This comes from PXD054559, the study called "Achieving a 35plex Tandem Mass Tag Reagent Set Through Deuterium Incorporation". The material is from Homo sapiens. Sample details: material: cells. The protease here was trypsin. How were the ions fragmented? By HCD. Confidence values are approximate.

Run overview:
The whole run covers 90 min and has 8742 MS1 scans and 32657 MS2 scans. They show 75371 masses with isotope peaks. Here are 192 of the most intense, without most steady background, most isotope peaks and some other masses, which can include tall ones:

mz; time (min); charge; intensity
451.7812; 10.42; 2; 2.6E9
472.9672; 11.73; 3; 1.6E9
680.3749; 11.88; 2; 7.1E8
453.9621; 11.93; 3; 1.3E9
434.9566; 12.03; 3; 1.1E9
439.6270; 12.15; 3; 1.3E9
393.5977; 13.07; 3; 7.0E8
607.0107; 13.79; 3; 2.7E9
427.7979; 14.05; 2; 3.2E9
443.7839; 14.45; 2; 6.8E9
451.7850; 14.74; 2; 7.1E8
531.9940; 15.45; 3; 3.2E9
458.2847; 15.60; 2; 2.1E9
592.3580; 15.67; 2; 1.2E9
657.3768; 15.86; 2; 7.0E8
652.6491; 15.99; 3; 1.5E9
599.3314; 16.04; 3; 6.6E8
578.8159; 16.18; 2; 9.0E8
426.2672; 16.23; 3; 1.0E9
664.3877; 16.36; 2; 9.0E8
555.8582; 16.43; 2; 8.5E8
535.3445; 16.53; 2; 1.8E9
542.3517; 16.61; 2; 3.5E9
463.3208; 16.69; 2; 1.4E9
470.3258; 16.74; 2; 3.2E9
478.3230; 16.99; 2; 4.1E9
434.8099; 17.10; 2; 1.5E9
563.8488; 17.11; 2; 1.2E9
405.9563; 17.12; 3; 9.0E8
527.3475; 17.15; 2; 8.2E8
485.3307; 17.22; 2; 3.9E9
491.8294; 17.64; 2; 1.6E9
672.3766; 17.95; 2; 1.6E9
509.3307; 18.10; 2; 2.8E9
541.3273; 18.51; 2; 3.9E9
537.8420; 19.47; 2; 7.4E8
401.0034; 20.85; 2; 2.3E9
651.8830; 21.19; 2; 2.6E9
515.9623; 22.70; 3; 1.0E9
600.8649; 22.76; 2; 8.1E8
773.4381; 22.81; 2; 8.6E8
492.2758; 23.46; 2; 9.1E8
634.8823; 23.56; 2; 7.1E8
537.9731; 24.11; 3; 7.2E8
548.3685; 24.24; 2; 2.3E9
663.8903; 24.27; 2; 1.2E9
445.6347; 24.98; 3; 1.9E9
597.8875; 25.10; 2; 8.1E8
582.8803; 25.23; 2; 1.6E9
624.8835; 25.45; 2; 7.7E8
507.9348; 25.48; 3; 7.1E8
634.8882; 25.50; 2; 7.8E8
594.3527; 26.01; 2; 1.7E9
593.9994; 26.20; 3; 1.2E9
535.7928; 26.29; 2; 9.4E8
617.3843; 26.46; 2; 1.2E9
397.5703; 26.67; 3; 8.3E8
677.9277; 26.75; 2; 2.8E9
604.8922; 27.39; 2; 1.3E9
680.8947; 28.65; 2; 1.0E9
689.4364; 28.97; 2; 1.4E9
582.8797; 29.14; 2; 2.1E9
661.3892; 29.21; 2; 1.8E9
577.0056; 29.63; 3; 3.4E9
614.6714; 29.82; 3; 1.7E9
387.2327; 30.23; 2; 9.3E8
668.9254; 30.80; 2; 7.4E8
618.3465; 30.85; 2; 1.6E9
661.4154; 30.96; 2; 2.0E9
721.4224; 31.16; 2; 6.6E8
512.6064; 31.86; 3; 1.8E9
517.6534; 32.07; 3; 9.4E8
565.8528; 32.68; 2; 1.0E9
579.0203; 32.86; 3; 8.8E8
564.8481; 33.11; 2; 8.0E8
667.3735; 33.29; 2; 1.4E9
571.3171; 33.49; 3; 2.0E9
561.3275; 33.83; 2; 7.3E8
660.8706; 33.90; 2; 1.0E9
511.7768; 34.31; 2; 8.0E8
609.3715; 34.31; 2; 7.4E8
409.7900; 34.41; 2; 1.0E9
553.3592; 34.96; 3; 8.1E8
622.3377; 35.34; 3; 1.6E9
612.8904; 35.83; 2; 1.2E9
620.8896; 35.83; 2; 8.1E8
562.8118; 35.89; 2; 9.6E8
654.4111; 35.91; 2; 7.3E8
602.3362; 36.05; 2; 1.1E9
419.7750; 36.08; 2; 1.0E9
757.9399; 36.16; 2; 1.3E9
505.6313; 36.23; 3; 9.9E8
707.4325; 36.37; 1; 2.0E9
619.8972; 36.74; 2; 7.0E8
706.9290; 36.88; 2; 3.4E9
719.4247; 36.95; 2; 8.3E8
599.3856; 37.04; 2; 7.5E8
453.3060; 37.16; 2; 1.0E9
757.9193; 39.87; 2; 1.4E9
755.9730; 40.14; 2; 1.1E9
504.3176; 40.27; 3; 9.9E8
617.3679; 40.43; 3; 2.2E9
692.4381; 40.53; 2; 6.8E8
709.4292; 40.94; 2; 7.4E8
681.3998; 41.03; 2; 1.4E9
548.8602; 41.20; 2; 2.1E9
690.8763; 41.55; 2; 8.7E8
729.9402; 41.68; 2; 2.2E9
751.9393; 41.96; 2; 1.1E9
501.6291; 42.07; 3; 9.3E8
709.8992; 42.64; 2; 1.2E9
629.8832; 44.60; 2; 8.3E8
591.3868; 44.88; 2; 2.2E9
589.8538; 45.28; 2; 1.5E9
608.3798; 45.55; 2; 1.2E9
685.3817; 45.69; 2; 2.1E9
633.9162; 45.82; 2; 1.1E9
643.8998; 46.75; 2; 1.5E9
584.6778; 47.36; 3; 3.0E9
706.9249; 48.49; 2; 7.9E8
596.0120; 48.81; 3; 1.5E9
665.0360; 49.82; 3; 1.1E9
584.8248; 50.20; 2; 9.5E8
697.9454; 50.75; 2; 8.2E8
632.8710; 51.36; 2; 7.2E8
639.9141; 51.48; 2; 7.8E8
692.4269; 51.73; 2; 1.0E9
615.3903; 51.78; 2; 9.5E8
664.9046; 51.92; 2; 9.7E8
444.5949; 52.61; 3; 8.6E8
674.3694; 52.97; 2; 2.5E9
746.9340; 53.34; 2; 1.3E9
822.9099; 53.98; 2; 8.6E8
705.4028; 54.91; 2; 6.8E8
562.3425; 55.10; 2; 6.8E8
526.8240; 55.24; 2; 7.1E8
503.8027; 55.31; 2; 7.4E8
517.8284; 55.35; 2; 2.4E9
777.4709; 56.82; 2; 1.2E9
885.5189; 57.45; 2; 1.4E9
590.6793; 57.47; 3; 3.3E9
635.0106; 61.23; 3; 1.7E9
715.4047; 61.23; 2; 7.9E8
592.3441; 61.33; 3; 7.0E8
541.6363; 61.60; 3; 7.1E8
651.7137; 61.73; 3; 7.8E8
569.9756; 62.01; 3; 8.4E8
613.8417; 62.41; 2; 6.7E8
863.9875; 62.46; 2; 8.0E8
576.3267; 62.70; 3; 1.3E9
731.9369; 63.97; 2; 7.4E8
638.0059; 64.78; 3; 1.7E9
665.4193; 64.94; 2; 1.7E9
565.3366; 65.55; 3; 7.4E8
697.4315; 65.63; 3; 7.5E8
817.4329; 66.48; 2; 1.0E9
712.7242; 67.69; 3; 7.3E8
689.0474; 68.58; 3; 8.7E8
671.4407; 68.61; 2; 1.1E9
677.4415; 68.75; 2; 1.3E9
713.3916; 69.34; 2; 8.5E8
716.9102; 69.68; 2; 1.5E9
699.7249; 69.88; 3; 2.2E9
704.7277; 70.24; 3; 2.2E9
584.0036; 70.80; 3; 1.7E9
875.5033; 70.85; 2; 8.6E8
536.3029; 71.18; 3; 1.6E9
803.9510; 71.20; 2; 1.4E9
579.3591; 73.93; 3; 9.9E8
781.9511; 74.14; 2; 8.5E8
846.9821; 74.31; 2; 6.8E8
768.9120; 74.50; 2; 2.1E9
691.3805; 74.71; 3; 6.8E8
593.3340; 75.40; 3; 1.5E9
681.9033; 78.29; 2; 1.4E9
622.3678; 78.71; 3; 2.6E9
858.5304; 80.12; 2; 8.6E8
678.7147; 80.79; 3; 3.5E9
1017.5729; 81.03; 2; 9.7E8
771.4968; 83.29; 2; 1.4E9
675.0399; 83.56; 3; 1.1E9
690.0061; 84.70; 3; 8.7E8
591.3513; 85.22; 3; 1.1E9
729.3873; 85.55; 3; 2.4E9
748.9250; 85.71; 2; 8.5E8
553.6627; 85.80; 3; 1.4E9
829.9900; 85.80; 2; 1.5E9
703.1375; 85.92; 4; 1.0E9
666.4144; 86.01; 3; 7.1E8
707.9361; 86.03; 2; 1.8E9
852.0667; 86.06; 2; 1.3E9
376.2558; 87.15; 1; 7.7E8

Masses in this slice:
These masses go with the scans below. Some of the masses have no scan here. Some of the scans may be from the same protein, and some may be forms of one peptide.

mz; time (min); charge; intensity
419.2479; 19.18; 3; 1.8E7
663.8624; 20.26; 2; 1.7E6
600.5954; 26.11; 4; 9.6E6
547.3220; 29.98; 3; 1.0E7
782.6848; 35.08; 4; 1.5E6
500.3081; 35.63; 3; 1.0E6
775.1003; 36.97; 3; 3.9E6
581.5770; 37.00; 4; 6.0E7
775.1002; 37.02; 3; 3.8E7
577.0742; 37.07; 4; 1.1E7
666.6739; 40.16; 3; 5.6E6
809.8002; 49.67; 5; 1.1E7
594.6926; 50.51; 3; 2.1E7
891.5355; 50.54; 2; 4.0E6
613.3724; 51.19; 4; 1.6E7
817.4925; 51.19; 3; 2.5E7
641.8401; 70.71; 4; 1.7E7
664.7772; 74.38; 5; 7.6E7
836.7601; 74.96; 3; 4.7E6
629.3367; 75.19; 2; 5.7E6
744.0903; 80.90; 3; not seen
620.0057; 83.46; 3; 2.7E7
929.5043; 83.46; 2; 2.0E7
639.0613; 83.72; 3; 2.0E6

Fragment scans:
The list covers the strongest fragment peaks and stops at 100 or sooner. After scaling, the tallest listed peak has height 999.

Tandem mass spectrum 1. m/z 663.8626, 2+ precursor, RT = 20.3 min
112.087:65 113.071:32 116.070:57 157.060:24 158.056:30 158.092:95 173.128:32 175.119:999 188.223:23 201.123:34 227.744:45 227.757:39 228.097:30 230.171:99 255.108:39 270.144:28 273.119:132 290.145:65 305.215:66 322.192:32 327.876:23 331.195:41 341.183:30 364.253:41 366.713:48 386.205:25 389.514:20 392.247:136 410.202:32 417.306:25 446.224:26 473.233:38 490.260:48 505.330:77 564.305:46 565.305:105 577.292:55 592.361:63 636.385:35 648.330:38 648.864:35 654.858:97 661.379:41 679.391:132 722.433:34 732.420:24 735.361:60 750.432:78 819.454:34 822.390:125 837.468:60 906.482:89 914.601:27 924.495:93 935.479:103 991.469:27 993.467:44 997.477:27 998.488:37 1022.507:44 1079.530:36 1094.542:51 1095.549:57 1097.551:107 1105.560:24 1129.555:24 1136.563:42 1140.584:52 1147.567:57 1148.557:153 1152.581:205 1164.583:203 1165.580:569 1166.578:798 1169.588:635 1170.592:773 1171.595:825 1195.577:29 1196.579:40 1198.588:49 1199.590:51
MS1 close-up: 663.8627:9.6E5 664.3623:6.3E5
Candidate: [+304.2071]-SLSSASSLDR, probability 99%
Source protein: Ras-responsive element-binding protein 1 (RREB1, Q92766)
Annotated peaks: imm. R-17 = 112.087, y1-17 = 158.092, y1 = 175.119, y2-17 = 273.119, y2 = 290.145, whole tag = 305.215, a1 = 364.253, y3-17 = 386.205, b1 = 392.247, y4-17 = 473.233, y4 = 490.260, b2 = 505.330, y5 = 577.292, b3 = 592.361, y6 = 648.330, parent-18(2+) = 654.858, b4-18 = 661.379, b4 = 679.391, a5 = 722.433, b5-18 = 732.420, y7 = 735.361, b5 = 750.432, b6-18 = 819.454, y8 = 822.390, b6 = 837.468, b7-18 = 906.482, b7 = 924.495, y9 = 935.479

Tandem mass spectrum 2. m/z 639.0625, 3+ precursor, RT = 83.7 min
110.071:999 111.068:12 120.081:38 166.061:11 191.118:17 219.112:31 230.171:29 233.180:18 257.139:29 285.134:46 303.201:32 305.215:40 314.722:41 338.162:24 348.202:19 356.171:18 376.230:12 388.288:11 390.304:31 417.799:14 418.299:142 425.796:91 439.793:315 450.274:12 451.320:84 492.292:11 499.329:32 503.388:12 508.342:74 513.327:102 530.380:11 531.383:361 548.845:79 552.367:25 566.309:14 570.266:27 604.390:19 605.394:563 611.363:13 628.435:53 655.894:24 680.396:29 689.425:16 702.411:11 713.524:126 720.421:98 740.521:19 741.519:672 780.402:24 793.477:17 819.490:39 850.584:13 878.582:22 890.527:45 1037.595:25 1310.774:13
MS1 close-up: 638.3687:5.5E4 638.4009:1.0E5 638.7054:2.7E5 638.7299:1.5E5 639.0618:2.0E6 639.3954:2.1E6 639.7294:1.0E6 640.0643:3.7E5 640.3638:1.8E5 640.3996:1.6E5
Candidate: [+304.2071]-LLPLHFAVDPGK[+304.2071], probability 99%
Source protein: OTU domain-containing protein 7B (OTUD7B, Q6GQQ9) (or a close relative)
Annotated peaks: imm. H = 110.071, imm. F = 120.081, int. FA-28 = 191.118, int. FA = 219.112, int. HF-28 = 257.139, int. HF = 285.134, y3(2+) = 303.201, whole tag = 305.215, int. PLH = 348.202, int. HFA = 356.171, a1 = 390.304, b1 = 418.299, b5(2+) = 439.793, y1 = 451.320, a2 = 503.388, y2 = 508.342, b6(2+) = 513.327, b2 = 531.383, b7(2+) = 548.845, int. PLHFA = 566.309, y3 = 605.394, b3 = 628.435, b9(2+) = 655.894, y4-18 = 702.411, a4 = 713.524, y4 = 720.421, b4 = 741.519, y5 = 819.490, a5 = 850.584, b5 = 878.582, y6 = 890.527, y7 = 1037.595, b9 = 1310.774

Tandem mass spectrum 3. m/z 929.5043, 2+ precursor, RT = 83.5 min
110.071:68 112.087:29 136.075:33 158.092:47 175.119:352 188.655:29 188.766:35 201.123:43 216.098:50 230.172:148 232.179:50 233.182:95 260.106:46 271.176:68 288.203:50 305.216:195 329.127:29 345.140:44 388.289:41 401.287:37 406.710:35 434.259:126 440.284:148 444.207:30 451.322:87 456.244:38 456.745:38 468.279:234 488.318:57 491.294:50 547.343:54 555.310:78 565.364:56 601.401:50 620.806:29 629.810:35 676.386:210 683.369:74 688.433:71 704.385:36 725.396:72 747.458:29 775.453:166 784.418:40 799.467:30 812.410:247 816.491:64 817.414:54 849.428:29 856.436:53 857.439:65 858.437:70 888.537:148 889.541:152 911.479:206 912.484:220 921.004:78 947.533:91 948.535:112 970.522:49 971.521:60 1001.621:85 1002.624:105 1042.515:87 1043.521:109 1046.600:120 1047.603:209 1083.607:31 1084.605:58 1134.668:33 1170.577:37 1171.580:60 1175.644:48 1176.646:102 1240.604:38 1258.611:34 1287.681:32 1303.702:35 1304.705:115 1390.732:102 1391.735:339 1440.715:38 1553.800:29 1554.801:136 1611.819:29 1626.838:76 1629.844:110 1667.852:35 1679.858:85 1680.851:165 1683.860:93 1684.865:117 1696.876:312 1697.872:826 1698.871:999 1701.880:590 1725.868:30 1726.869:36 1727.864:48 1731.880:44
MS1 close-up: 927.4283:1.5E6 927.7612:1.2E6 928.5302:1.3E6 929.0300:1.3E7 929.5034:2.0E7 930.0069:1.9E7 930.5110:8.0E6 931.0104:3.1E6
Candidate: [+304.2071]-YSQEVMQSLSILR, probability 99%
Source protein: OTU domain-containing protein 7B (OTUD7B, Q6GQQ9)
Annotated peaks: imm. R-17 = 112.087, imm. Y = 136.075, y1-17 = 158.092, y1 = 175.119, y2-17 = 271.176, y2 = 288.203, whole tag = 305.216, int. SQE = 345.140, y3 = 401.287, a1 = 440.284, int. SQEV = 444.207, b1 = 468.279, y4 = 488.318, b2 = 555.310, y5 = 601.401, b3 = 683.369, y6 = 688.433, a4 = 784.418, y7-17 = 799.467, b4 = 812.410, y7 = 816.491, b5 = 911.479, b5+i = 912.484, y8 = 947.533, b6 = 1042.515, b6+i = 1043.521, y9 = 1046.600, b7 = 1170.577, y10 = 1175.644, y11 = 1303.702, y12 = 1390.732

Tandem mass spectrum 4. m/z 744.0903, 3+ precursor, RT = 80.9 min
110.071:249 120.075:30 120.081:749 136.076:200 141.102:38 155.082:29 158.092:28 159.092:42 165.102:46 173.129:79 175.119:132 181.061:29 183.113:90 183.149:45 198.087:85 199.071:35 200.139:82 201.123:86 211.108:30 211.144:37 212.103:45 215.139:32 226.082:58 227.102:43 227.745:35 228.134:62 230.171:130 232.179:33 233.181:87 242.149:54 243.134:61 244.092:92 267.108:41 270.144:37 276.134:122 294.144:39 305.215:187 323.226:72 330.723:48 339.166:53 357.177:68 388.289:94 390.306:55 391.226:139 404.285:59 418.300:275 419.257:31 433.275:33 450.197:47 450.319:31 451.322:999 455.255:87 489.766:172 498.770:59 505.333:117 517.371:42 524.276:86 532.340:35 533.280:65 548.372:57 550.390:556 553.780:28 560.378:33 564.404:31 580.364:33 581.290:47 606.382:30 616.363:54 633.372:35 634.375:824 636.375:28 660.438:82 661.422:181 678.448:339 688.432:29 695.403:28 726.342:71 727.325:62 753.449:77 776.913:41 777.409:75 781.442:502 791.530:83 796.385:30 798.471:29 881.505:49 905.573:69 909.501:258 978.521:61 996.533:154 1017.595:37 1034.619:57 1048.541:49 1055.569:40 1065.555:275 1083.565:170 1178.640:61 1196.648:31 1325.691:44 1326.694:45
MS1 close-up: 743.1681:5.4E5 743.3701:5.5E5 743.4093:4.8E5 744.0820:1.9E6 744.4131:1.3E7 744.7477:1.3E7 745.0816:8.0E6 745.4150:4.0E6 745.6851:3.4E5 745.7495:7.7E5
Candidate: [+304.2071]-ISEFQSSIENLQVK[+304.2071], probability 99%
Source protein: Guanine nucleotide exchange factor VAV2 (VAV2, P52735)
Annotated peaks: imm. F = 120.081, int. SI-28 = 173.129, int. SI-18 = 183.113, int. NL-28 = 200.139, int. SI = 201.123, int. IE-28 = 215.139, int. EN-18 = 226.082, int. NL = 228.134, int. LQ = 242.149, int. IE = 243.134, int. EN = 244.092, int. FQ = 276.134, whole tag = 305.215, int. IEN-18 = 339.166, int. IEN = 357.177, a1 = 390.306, b1 = 418.300, int. FQSS = 450.197, y1 = 451.322, b2 = 505.333, y2 = 550.390, a3 = 606.382, b3-18 = 616.363, b3 = 634.375, y3-18 = 660.438, y3-17 = 661.422, y3 = 678.448, a4 = 753.449, b4 = 781.442, y4 = 791.530, a5 = 881.505, y5 = 905.573, b5 = 909.501, b6-18 = 978.521, b6 = 996.533, y6-17 = 1017.595, y6 = 1034.619, a7 = 1055.569, b7-18 = 1065.555, b7 = 1083.565, b8-18 = 1178.640, b8 = 1196.648, b9 = 1325.691, b9+i = 1326.694

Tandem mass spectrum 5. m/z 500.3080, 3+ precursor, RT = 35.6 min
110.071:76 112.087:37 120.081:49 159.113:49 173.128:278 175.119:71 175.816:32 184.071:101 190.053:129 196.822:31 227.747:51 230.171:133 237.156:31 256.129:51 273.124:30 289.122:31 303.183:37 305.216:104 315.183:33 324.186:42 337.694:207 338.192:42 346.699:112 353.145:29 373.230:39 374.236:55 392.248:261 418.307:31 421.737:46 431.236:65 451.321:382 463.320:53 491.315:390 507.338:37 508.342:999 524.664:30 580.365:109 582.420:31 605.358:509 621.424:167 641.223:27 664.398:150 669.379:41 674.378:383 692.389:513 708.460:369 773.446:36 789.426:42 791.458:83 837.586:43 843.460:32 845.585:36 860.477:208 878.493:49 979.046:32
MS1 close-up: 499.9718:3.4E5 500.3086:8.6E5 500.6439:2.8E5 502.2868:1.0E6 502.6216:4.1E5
Candidate: [+304.2071]-SVNSVSLGK[+304.2071], probability 99%
Source protein: Cytosolic carboxypeptidase 1 (AGTPBP1, Q9UPW5)
Annotated peaks: whole tag = 305.216, b1 = 392.248, y1 = 451.321, a2 = 463.320, b2 = 491.315, y2 = 508.342, b3 = 605.358, y3 = 621.424, a4 = 664.398, b4-18 = 674.378, b4 = 692.389, y4 = 708.460, b5-18 = 773.446, b5 = 791.458, b6-18 = 860.477, b6 = 878.493

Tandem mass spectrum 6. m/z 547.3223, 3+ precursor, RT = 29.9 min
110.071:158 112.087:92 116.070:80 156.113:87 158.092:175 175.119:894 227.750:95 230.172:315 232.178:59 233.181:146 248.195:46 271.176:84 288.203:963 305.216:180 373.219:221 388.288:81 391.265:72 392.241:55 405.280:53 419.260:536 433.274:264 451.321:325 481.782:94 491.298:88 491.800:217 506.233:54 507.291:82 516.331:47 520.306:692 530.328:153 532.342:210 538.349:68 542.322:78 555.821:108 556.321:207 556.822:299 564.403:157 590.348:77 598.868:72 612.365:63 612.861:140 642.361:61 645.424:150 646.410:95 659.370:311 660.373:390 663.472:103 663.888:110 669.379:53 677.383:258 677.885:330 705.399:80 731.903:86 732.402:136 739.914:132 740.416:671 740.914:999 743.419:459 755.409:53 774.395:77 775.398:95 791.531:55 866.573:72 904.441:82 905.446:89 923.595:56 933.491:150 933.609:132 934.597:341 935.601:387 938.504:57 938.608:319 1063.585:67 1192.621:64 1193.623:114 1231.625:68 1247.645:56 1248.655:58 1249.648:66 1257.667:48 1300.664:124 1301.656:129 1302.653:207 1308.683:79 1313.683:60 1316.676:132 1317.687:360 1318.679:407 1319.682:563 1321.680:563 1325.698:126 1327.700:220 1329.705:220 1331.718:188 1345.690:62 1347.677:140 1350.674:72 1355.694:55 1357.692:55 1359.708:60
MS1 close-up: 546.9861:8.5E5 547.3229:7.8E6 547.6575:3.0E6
Candidate: [+304.2071]-K[+304.2071]EDELELR, probability 98%
Source protein: E3 ubiquitin-protein ligase SH3RF1 (SH3RF1, Q7Z6J0)
Annotated peaks: imm. R-17 = 112.087, y1-17 = 158.092, y1 = 175.119, y2-17 = 271.176, y2 = 288.203, whole tag = 305.216, b3(2+) = 491.298, y4 = 530.328, b4(2+) = 555.821, b5(2+) = 612.365, y5 = 659.370, y6 = 774.395, b2 = 866.573

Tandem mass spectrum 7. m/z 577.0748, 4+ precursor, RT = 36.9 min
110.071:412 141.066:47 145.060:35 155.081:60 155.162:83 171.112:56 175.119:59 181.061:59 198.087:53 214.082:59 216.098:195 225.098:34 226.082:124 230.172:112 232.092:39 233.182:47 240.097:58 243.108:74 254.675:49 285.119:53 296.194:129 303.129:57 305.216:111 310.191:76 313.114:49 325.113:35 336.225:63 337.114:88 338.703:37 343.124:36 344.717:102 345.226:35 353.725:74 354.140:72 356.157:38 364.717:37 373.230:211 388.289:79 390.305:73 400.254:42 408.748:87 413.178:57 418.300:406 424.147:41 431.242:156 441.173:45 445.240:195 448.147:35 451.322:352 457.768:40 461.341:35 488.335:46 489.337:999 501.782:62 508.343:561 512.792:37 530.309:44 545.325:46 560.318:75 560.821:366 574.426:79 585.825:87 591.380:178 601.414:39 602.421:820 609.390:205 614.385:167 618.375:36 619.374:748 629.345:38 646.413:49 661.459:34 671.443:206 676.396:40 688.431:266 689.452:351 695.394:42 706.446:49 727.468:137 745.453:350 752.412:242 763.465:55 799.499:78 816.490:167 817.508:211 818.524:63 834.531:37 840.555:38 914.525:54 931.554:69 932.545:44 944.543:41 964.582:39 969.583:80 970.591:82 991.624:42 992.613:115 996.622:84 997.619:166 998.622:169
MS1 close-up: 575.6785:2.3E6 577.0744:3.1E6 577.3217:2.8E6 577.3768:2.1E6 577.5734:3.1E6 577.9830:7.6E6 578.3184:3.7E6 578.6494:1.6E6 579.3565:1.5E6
Candidate: no confident match

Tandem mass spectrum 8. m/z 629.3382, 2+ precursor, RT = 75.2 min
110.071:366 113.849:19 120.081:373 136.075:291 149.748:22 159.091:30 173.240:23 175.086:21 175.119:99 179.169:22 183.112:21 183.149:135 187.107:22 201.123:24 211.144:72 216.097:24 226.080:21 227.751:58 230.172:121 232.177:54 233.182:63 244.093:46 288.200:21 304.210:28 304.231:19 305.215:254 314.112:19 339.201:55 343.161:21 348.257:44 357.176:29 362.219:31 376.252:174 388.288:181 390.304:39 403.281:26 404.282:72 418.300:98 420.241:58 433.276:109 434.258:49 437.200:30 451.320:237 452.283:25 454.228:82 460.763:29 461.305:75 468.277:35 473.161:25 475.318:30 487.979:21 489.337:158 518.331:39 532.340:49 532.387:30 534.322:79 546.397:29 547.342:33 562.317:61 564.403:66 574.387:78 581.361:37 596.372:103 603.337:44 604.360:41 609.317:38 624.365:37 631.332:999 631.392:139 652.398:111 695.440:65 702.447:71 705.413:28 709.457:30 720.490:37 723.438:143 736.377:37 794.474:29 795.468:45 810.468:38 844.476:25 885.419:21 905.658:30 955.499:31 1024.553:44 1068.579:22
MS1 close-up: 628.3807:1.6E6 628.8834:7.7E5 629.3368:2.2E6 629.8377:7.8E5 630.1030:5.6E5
Candidate: none found

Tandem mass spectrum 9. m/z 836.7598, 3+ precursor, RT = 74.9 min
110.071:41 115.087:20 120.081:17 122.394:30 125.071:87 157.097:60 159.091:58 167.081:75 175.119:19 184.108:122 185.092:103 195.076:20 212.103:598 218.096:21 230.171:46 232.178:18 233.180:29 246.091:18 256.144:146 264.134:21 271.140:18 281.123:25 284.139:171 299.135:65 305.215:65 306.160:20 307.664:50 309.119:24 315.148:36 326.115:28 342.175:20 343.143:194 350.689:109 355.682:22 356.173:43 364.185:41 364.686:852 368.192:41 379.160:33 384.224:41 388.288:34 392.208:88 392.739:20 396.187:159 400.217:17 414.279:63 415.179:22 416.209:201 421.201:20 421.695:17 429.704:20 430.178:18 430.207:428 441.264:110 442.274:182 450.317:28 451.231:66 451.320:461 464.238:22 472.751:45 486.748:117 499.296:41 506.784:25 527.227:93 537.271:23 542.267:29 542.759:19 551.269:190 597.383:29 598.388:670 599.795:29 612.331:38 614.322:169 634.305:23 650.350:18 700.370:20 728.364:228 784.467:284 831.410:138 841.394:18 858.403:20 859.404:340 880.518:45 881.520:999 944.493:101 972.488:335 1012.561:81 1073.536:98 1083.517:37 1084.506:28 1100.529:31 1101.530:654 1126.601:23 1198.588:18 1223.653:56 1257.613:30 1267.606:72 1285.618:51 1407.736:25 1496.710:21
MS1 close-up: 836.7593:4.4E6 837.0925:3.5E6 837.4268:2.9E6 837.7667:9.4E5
Candidate: [+304.2071]-HGDNMLEPSPNMPWFK[+304.2071], probability 99%
Source protein: Elongation factor 1-alpha 2 (EEF1A2, Q05639)
Annotated peaks: imm. H = 110.071, imm. F = 120.081, int. PS-28 = 157.097, imm. W = 159.091, int. PS-18 = 167.081, int. PN-28 = 184.108, int. PS = 185.092, int. PN = 212.103, int. NM-28 = 218.096, int. NM = 246.091, int. PW-28 = 256.144, int. SPN-18 = 281.123, int. PW = 284.139, int. SPN = 299.135, whole tag = 305.215, b3(2+) = 307.664, int. PNM = 343.143, b4-18(2+) = 355.682, b4-17(2+) = 356.173, b4(2+) = 364.686, y3-17(2+) = 384.224, y3(2+) = 392.739, int. PSPN = 396.187, a1 = 414.279, int. MPW = 415.179, b5-18(2+) = 421.201, b5-17(2+) = 421.695, int. SPNM = 430.178, b5(2+) = 430.207, y4(2+) = 441.264, b1 = 442.274, y1 = 451.320, b6(2+) = 486.748, b2 = 499.296, y5(2+) = 506.784, int. PSPNM = 527.227, b7-18(2+) = 542.267, b7-17(2+) = 542.759, b7(2+) = 551.269, y2 = 598.388, b8(2+) = 599.795, y7(2+) = 612.331, b3 = 614.322, b9-18(2+) = 634.305, a4 = 700.370, b4 = 728.364, y3 = 784.467, a5 = 831.410, b5-18 = 841.394, b5 = 859.404, y4 = 881.520, a6 = 944.493, b6 = 972.488, y5 = 1012.561, a7 = 1073.536, b7-18 = 1083.517, b7-17 = 1084.506, b7 = 1101.530, y6 = 1126.601, b8 = 1198.588, y7 = 1223.653, a9 = 1257.613, b9-18 = 1267.606, b9 = 1285.618, y9 = 1407.736, b11 = 1496.710

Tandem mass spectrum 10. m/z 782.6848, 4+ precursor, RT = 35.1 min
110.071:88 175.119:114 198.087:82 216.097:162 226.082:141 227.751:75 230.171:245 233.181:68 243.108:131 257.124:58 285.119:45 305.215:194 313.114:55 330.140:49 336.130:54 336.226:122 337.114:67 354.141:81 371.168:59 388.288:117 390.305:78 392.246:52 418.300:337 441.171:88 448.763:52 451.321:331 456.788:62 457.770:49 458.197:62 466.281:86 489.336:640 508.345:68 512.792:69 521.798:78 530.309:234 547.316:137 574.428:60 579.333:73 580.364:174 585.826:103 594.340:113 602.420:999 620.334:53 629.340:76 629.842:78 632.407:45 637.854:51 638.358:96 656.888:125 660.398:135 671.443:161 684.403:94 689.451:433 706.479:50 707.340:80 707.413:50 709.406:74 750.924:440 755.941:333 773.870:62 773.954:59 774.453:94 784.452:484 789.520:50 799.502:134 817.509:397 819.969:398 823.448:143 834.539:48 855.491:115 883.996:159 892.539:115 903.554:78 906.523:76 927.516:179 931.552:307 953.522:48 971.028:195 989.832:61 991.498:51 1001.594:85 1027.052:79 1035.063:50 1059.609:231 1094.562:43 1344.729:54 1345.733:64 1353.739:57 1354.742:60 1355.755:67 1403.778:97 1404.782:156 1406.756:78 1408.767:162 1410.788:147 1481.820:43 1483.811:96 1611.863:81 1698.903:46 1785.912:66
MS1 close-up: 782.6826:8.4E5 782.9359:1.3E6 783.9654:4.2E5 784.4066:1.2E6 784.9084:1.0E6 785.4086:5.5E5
Candidate: [+304.2071]-LALSQNQQSSGAAGPTGK[+304.2071]NEEK[+304.2071], probability 99%
Source protein: Luc7-like protein 3 (LUC7L3, O95232)
Annotated peaks: int. SQ-18 = 198.087, int. SQ = 216.097, int. QN = 243.108, int. QQ = 257.124, whole tag = 305.215, int. SQN = 330.140, int. QNQ = 371.168, a1 = 390.305, b1 = 418.300, y1 = 451.321, int. SQNQ = 458.197, b2 = 489.336, a3 = 574.428, y2 = 580.364, b3 = 602.420, y6(2+) = 656.888, b4-18 = 671.443, b4 = 689.451, y7(2+) = 707.413, y3 = 709.406, y8(2+) = 755.941, y9(2+) = 784.452, a5 = 789.520, b5-18 = 799.502, b5 = 817.509, y10(2+) = 819.969, y4 = 823.448, y11(2+) = 855.491, y12(2+) = 883.996, a6 = 903.554, y13(2+) = 927.516, b6 = 931.552, y14(2+) = 971.028, y15(2+) = 1035.063, b7 = 1059.609

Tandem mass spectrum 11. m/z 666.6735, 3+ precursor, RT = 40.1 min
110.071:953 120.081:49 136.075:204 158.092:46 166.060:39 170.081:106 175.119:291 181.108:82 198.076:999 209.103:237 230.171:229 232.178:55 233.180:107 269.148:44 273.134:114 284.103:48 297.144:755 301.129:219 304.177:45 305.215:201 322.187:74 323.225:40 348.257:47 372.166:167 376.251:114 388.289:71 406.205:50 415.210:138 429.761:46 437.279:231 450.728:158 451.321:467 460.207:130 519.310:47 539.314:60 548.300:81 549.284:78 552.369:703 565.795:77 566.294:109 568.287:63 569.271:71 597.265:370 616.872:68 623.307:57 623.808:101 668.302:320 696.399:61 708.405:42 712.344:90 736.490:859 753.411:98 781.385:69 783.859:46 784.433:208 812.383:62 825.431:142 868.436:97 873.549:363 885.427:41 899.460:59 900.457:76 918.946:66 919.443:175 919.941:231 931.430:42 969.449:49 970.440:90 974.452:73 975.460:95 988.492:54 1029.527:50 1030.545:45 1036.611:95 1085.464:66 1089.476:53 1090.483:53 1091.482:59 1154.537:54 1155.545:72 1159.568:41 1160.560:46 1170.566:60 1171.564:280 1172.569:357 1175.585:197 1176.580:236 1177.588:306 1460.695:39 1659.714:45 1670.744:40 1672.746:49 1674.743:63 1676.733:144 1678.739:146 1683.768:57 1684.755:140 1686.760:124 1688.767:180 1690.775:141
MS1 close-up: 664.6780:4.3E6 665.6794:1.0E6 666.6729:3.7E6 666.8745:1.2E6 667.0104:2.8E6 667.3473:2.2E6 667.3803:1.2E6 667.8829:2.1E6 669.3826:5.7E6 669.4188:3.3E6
Candidate: unassigned
Some peaks fit a peptide that may have been co-isolated: [+304.2071]-EDYLYAVR (2+, m/z 666.86): y1 = 175.119, b2 = 549.284, b3 = 712.344, y6 = 784.433, b4 = 825.431, y7 = 899.460, b5 = 988.492

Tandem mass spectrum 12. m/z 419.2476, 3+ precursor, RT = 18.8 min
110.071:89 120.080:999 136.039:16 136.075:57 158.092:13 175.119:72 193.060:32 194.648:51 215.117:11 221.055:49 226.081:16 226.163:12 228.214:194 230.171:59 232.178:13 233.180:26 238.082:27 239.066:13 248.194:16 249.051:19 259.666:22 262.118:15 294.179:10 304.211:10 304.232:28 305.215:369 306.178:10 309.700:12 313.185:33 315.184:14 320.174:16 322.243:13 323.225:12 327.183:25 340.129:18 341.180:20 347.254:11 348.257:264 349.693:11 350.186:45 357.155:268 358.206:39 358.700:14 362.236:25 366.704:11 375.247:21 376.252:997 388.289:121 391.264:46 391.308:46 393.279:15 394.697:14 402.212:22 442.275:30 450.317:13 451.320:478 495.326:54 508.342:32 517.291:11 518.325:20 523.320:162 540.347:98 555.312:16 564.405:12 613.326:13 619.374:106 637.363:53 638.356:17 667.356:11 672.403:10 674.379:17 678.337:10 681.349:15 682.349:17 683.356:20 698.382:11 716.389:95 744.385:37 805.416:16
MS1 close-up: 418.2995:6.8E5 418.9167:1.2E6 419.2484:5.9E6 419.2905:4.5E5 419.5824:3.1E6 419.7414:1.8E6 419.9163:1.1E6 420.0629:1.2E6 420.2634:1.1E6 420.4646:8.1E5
Candidate: no reliable match

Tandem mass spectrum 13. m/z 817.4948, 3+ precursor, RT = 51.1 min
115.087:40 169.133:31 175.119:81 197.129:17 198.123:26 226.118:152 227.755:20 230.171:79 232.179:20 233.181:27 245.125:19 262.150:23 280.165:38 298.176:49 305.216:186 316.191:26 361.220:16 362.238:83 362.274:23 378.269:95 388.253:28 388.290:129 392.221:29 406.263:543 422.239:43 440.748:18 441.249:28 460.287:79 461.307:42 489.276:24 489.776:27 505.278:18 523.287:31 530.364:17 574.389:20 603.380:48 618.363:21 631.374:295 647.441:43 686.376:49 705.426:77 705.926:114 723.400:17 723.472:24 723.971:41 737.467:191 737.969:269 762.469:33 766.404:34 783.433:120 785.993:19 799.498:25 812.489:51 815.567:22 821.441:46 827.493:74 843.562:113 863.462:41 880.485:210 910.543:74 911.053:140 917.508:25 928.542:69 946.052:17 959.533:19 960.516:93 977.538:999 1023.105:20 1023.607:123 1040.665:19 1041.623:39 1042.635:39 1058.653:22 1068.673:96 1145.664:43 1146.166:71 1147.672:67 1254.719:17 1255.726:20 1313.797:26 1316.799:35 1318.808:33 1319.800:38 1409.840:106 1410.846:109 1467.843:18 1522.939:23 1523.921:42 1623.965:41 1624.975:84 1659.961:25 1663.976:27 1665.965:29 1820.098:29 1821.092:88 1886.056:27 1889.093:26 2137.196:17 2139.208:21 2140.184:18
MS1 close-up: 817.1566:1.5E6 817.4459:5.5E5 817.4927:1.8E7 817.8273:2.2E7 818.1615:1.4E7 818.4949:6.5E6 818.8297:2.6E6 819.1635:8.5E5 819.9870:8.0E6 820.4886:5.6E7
Candidate: [+304.2071]-TPQPVTIK[+304.2071]PPPPEVVSR, probability 99%
Source protein: Protein CASC3 (CASC3, O15234)
Annotated peaks: int. PV-28 = 169.133, y1 = 175.119, int. PV = 197.129, int. PQ-28 = 198.123, int. PQ = 226.118, y2-17 = 245.125, y2 = 262.150, int. PVT-18 = 280.165, int. PVT = 298.176, whole tag = 305.216, y3 = 361.220, a1 = 378.269, y7(2+) = 392.221, b1 = 406.263, int. PQPV = 422.239, y8(2+) = 440.748, y4 = 460.287, y9(2+) = 489.276, y9(2+)+i = 489.776, int. PQPVT = 523.287, int. K[+304.2071]P = 530.364, a3 = 603.380, b3 = 631.374, int. TIK[+304.2071] = 647.441, y6 = 686.376, y10(2+) = 705.426, y10(2+)+i = 705.926, b8(2+) = 737.467, b8(2+)+i = 737.969, y7-17 = 766.404, y7 = 783.433, b9(2+) = 785.993, a5 = 799.498, y12(2+) = 812.489, b5 = 827.493, int. PVTIK[+304.2071] = 843.562, y8-17 = 863.462, y8 = 880.485, y14(2+) = 910.543, b6 = 928.542, y9-18 = 959.533, y9-17 = 960.516, y9 = 977.538, y16(2+) = 1023.105, b7-18 = 1023.607, b7 = 1041.623, b7+i = 1042.635, y10 = 1409.840, y10+i = 1410.846, y11 = 1522.939, y12 = 1623.965, y14 = 1820.098

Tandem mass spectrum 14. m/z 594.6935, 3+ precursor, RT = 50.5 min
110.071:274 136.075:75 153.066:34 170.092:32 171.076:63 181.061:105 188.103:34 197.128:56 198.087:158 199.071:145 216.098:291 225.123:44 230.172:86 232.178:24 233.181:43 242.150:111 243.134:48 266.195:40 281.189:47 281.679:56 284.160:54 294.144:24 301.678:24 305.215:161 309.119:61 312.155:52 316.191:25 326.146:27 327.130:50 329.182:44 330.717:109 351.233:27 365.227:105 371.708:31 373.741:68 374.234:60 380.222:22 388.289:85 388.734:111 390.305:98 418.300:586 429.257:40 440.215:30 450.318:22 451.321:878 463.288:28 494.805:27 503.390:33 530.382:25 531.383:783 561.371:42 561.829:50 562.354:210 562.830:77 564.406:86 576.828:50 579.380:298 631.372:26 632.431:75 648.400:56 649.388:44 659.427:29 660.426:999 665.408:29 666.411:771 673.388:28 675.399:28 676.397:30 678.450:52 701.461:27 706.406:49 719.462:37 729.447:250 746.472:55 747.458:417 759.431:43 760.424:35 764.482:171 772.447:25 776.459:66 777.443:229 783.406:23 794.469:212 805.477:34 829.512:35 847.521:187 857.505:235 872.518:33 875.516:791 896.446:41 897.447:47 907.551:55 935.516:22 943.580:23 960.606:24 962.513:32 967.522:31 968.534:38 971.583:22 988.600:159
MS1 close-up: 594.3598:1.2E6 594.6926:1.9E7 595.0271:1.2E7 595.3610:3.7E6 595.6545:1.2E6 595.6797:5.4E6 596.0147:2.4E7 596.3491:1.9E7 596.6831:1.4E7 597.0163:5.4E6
Candidate: [+304.2071]-LLESQLQSQK[+304.2071], probability 99%
Source protein: Unconventional myosin-Va (MYO5A, Q9Y4I1)
Annotated peaks: int. SQ-28 = 188.103, int. SQ-18 = 198.087, int. SQ = 216.098, int. LE-18 = 225.123, int. QL = 242.150, int. LE = 243.134, y2-17(2+) = 281.679, whole tag = 305.215, int. SQL = 329.182, y4-18(2+) = 388.734, a1 = 390.305, b1 = 418.300, y1 = 451.321, a2 = 503.390, b2 = 531.383, y2-18 = 561.371, y7(2+) = 561.829, y2-17 = 562.354, y2 = 579.380, a3 = 632.431, y3-18 = 648.400, y3-17 = 649.388, b3 = 660.426, y3 = 666.411, a4 = 719.462, b4-18 = 729.447, b4 = 747.458, y4-18 = 776.459, y4-17 = 777.443, y4 = 794.469, a5 = 847.521, b5-18 = 857.505, b5 = 875.516, y5 = 907.551, a6 = 960.606, b6-17 = 971.583, b6 = 988.600

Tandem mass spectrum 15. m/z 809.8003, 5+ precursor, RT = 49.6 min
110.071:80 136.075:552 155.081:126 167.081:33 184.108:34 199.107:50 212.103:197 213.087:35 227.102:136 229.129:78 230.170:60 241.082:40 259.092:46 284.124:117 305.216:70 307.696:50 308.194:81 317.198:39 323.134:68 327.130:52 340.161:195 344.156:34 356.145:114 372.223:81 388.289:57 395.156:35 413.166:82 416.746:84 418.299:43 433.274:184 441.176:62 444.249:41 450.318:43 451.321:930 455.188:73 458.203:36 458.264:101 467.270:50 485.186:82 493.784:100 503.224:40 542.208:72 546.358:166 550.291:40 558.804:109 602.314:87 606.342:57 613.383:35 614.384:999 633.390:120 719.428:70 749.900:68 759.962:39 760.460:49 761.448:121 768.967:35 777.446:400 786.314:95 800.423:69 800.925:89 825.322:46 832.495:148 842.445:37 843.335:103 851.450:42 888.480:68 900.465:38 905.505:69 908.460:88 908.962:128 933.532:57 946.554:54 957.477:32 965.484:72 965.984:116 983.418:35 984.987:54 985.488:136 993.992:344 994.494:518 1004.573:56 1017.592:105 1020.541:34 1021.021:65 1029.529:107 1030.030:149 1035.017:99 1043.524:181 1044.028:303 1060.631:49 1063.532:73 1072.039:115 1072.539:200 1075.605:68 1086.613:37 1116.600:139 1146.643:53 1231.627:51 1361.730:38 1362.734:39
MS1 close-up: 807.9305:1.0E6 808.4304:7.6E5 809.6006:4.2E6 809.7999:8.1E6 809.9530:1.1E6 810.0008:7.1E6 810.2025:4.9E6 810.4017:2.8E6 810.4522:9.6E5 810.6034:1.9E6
Candidate: [+304.2071]-QLSQATAAATNHTTDNGVGPEEESVDPNQYYK[+304.2071] picked at isotope +1, probability 98%
Source protein: Lysine--tRNA ligase (KARS1, Q15046)
Annotated peaks: imm. H = 110.071, imm. Y = 136.075, int. GP = 155.081, int. PN-28 = 184.108, int. PE-28 = 199.107, int. PN = 212.103, int. DP = 213.087, int. PE = 227.102, int. EE-18 = 241.082, int. EE = 259.092, int. GPE = 284.124, whole tag = 305.216, y2(2+) = 307.696, int. DPN = 327.130, int. HTT = 340.161, int. PEE = 356.145, int. GPEE = 413.166, b1 = 433.274, y1 = 451.321, int. HTTD = 455.188, int. PEEE = 485.186, int. PNQY = 503.224, b2 = 546.358, y6-17(2+) = 550.291, y6(2+) = 558.804, y2 = 614.384, b3 = 633.390, b12(2+) = 749.900, b4 = 761.448, y3 = 777.446, b13(2+) = 800.423, b13(2+)+i = 800.925, y4-17 = 888.480, y4 = 905.505, b15(2+) = 908.460, b15(2+)+i = 908.962, b6 = 933.532, b16(2+) = 965.484, b16(2+)+i = 965.984, b17-18(2+) = 984.987, b17-17(2+) = 985.488, b17(2+) = 993.992, b17(2+)+i = 994.494, b7 = 1004.573, b18-17(2+) = 1035.017, b18(2+) = 1043.524, b18(2+)+i = 1044.028, b19-17(2+) = 1063.532, b19(2+) = 1072.039, b19(2+)+i = 1072.539, b8 = 1075.605, y6 = 1116.600, b9 = 1146.643, y7 = 1231.627, b11 = 1361.730, b11+i = 1362.734

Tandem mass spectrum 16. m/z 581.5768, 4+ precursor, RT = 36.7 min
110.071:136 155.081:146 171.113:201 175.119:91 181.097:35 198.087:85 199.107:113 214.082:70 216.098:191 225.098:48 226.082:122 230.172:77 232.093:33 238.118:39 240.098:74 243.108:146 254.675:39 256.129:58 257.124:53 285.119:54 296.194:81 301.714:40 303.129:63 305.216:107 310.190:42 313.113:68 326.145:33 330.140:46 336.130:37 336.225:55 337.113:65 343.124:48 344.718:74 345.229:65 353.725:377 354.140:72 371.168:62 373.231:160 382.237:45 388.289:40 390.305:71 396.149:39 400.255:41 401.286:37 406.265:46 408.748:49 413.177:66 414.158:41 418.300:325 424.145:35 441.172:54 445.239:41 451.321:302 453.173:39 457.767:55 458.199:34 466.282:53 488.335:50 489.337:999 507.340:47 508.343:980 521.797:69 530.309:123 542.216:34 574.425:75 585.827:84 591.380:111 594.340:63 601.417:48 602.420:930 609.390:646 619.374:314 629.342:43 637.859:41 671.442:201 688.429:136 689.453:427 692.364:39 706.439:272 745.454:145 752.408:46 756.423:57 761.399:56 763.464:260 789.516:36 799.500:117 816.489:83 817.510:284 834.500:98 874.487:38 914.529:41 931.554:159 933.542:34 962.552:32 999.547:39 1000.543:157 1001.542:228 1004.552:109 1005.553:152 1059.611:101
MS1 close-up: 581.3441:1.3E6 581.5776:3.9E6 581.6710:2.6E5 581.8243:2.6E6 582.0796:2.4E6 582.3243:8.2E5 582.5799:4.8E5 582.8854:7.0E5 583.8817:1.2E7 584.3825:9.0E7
Compared with scan 10, the neutral mass is about 804.43 Da lighter. Recurring here: scan 10's b1, b2, b3, b4, b5, b6, b7 and y1. Shifted by that mass, divided by the ion's charge: scan 10's y6(2+) to 254.675 (y2(2+) here), y8(2+) to 353.725 (y4(2+) here), y9(2+) to 382.237 (y5(2+) here).
Candidate: [+304.2071]-LALSQNQQSSGAAGPTGK[+304.2071], probability 99%
Source protein: Luc7-like protein 3 (LUC7L3, O95232)
Annotated peaks: int. GP = 155.081, int. PT-28 = 171.113, int. PT-18 = 181.097, int. SQ-18 = 198.087, int. PT = 199.107, int. SSG-18 = 214.082, int. SQ = 216.098, int. SSG = 232.093, int. GPT-18 = 238.118, int. QN = 243.108, y2(2+) = 254.675, int. GPT = 256.129, int. QQ = 257.124, int. QSS-18 = 285.119, y3-18(2+) = 296.194, int. QSS = 303.129, whole tag = 305.216, int. SQN = 330.140, y4-18(2+) = 344.718, y4(2+) = 353.725, int. QNQ = 371.168, y5-18(2+) = 373.231, y5(2+) = 382.237, a1 = 390.305, y6-18(2+) = 408.748, b1 = 418.300, y1 = 451.321, int. SQNQ = 458.199, b2 = 489.337, y2 = 508.343, a3 = 574.425, y3-18 = 591.380, b3 = 602.420, y3 = 609.390, b4-18 = 671.442, y4-18 = 688.429, b4 = 689.453, y4 = 706.439, y5-18 = 745.454, y5 = 763.464, a5 = 789.516, b5-18 = 799.500, y6-18 = 816.489, b5 = 817.510, y6 = 834.500, b6-17 = 914.529, b6 = 931.554, y8 = 962.552, b7 = 1059.611
Another precursor seems to contribute: [+304.2071]-TPEELLR (2+, m/z 581.34): y1 = 175.119, y3 = 401.286, y6 = 756.423, b4 = 761.399, b5 = 874.487

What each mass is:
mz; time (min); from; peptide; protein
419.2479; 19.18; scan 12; unassigned; -
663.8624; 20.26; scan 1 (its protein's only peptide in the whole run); [+304.2071]-SLSSASSLDR; RREB1 (rests on one peptide)
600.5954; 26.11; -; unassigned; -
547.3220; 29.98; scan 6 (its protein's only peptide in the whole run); [+304.2071]-K[+304.2071]EDELELR; SH3RF1 (rests on one peptide)
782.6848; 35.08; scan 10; [+304.2071]-LALSQNQQSSGAAGPTGK[+304.2071]NEEK[+304.2071]; LUC7L3
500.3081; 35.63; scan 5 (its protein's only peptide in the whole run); [+304.2071]-SVNSVSLGK[+304.2071]; AGTPBP1 (rests on one peptide)
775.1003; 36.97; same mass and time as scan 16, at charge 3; [+304.2071]-LALSQNQQSSGAAGPTGK[+304.2071]; LUC7L3
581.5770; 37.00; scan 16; [+304.2071]-LALSQNQQSSGAAGPTGK[+304.2071]; LUC7L3
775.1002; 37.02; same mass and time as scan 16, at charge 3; [+304.2071]-LALSQNQQSSGAAGPTGK[+304.2071]; LUC7L3
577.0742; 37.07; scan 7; unassigned; -
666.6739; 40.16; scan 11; unassigned; -
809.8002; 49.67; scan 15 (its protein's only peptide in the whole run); [+304.2071]-QLSQATAAATNHTTDNGVGPEEESVDPNQYYK[+304.2071] picked at isotope +1; KARS1 (rests on one peptide)
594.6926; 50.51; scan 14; [+304.2071]-LLESQLQSQK[+304.2071]; MYO5A
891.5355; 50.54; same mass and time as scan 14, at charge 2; [+304.2071]-LLESQLQSQK[+304.2071]; MYO5A
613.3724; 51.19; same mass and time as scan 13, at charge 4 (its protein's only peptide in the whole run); [+304.2071]-TPQPVTIK[+304.2071]PPPPEVVSR; CASC3 (rests on one peptide)
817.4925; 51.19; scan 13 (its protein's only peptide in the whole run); [+304.2071]-TPQPVTIK[+304.2071]PPPPEVVSR; CASC3 (rests on one peptide)
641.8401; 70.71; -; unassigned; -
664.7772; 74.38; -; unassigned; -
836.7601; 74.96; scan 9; [+304.2071]-HGDNMLEPSPNMPWFK[+304.2071]; EEF1A2
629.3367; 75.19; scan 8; unassigned; -
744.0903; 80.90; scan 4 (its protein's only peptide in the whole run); [+304.2071]-ISEFQSSIENLQVK[+304.2071]; VAV2 (rests on one peptide)
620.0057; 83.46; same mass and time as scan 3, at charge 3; [+304.2071]-YSQEVMQSLSILR; OTUD7B
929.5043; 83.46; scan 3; [+304.2071]-YSQEVMQSLSILR; OTUD7B
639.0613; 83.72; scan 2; [+304.2071]-LLPLHFAVDPGK[+304.2071]; OTUD7B (or a close relative)

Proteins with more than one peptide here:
- Scans 2 and 3: 2 peptides of OTU domain-containing protein 7B (OTUD7B, Q6GQQ9). These scans cover residues 386-397 and 588-600 of its 843 residues. 1 of the peptides could also come from a close relative.
- Scans 10 and 16: 2 peptides of Luc7-like protein 3 (LUC7L3, O95232). These scans cover residues 107-128 of its 432 residues.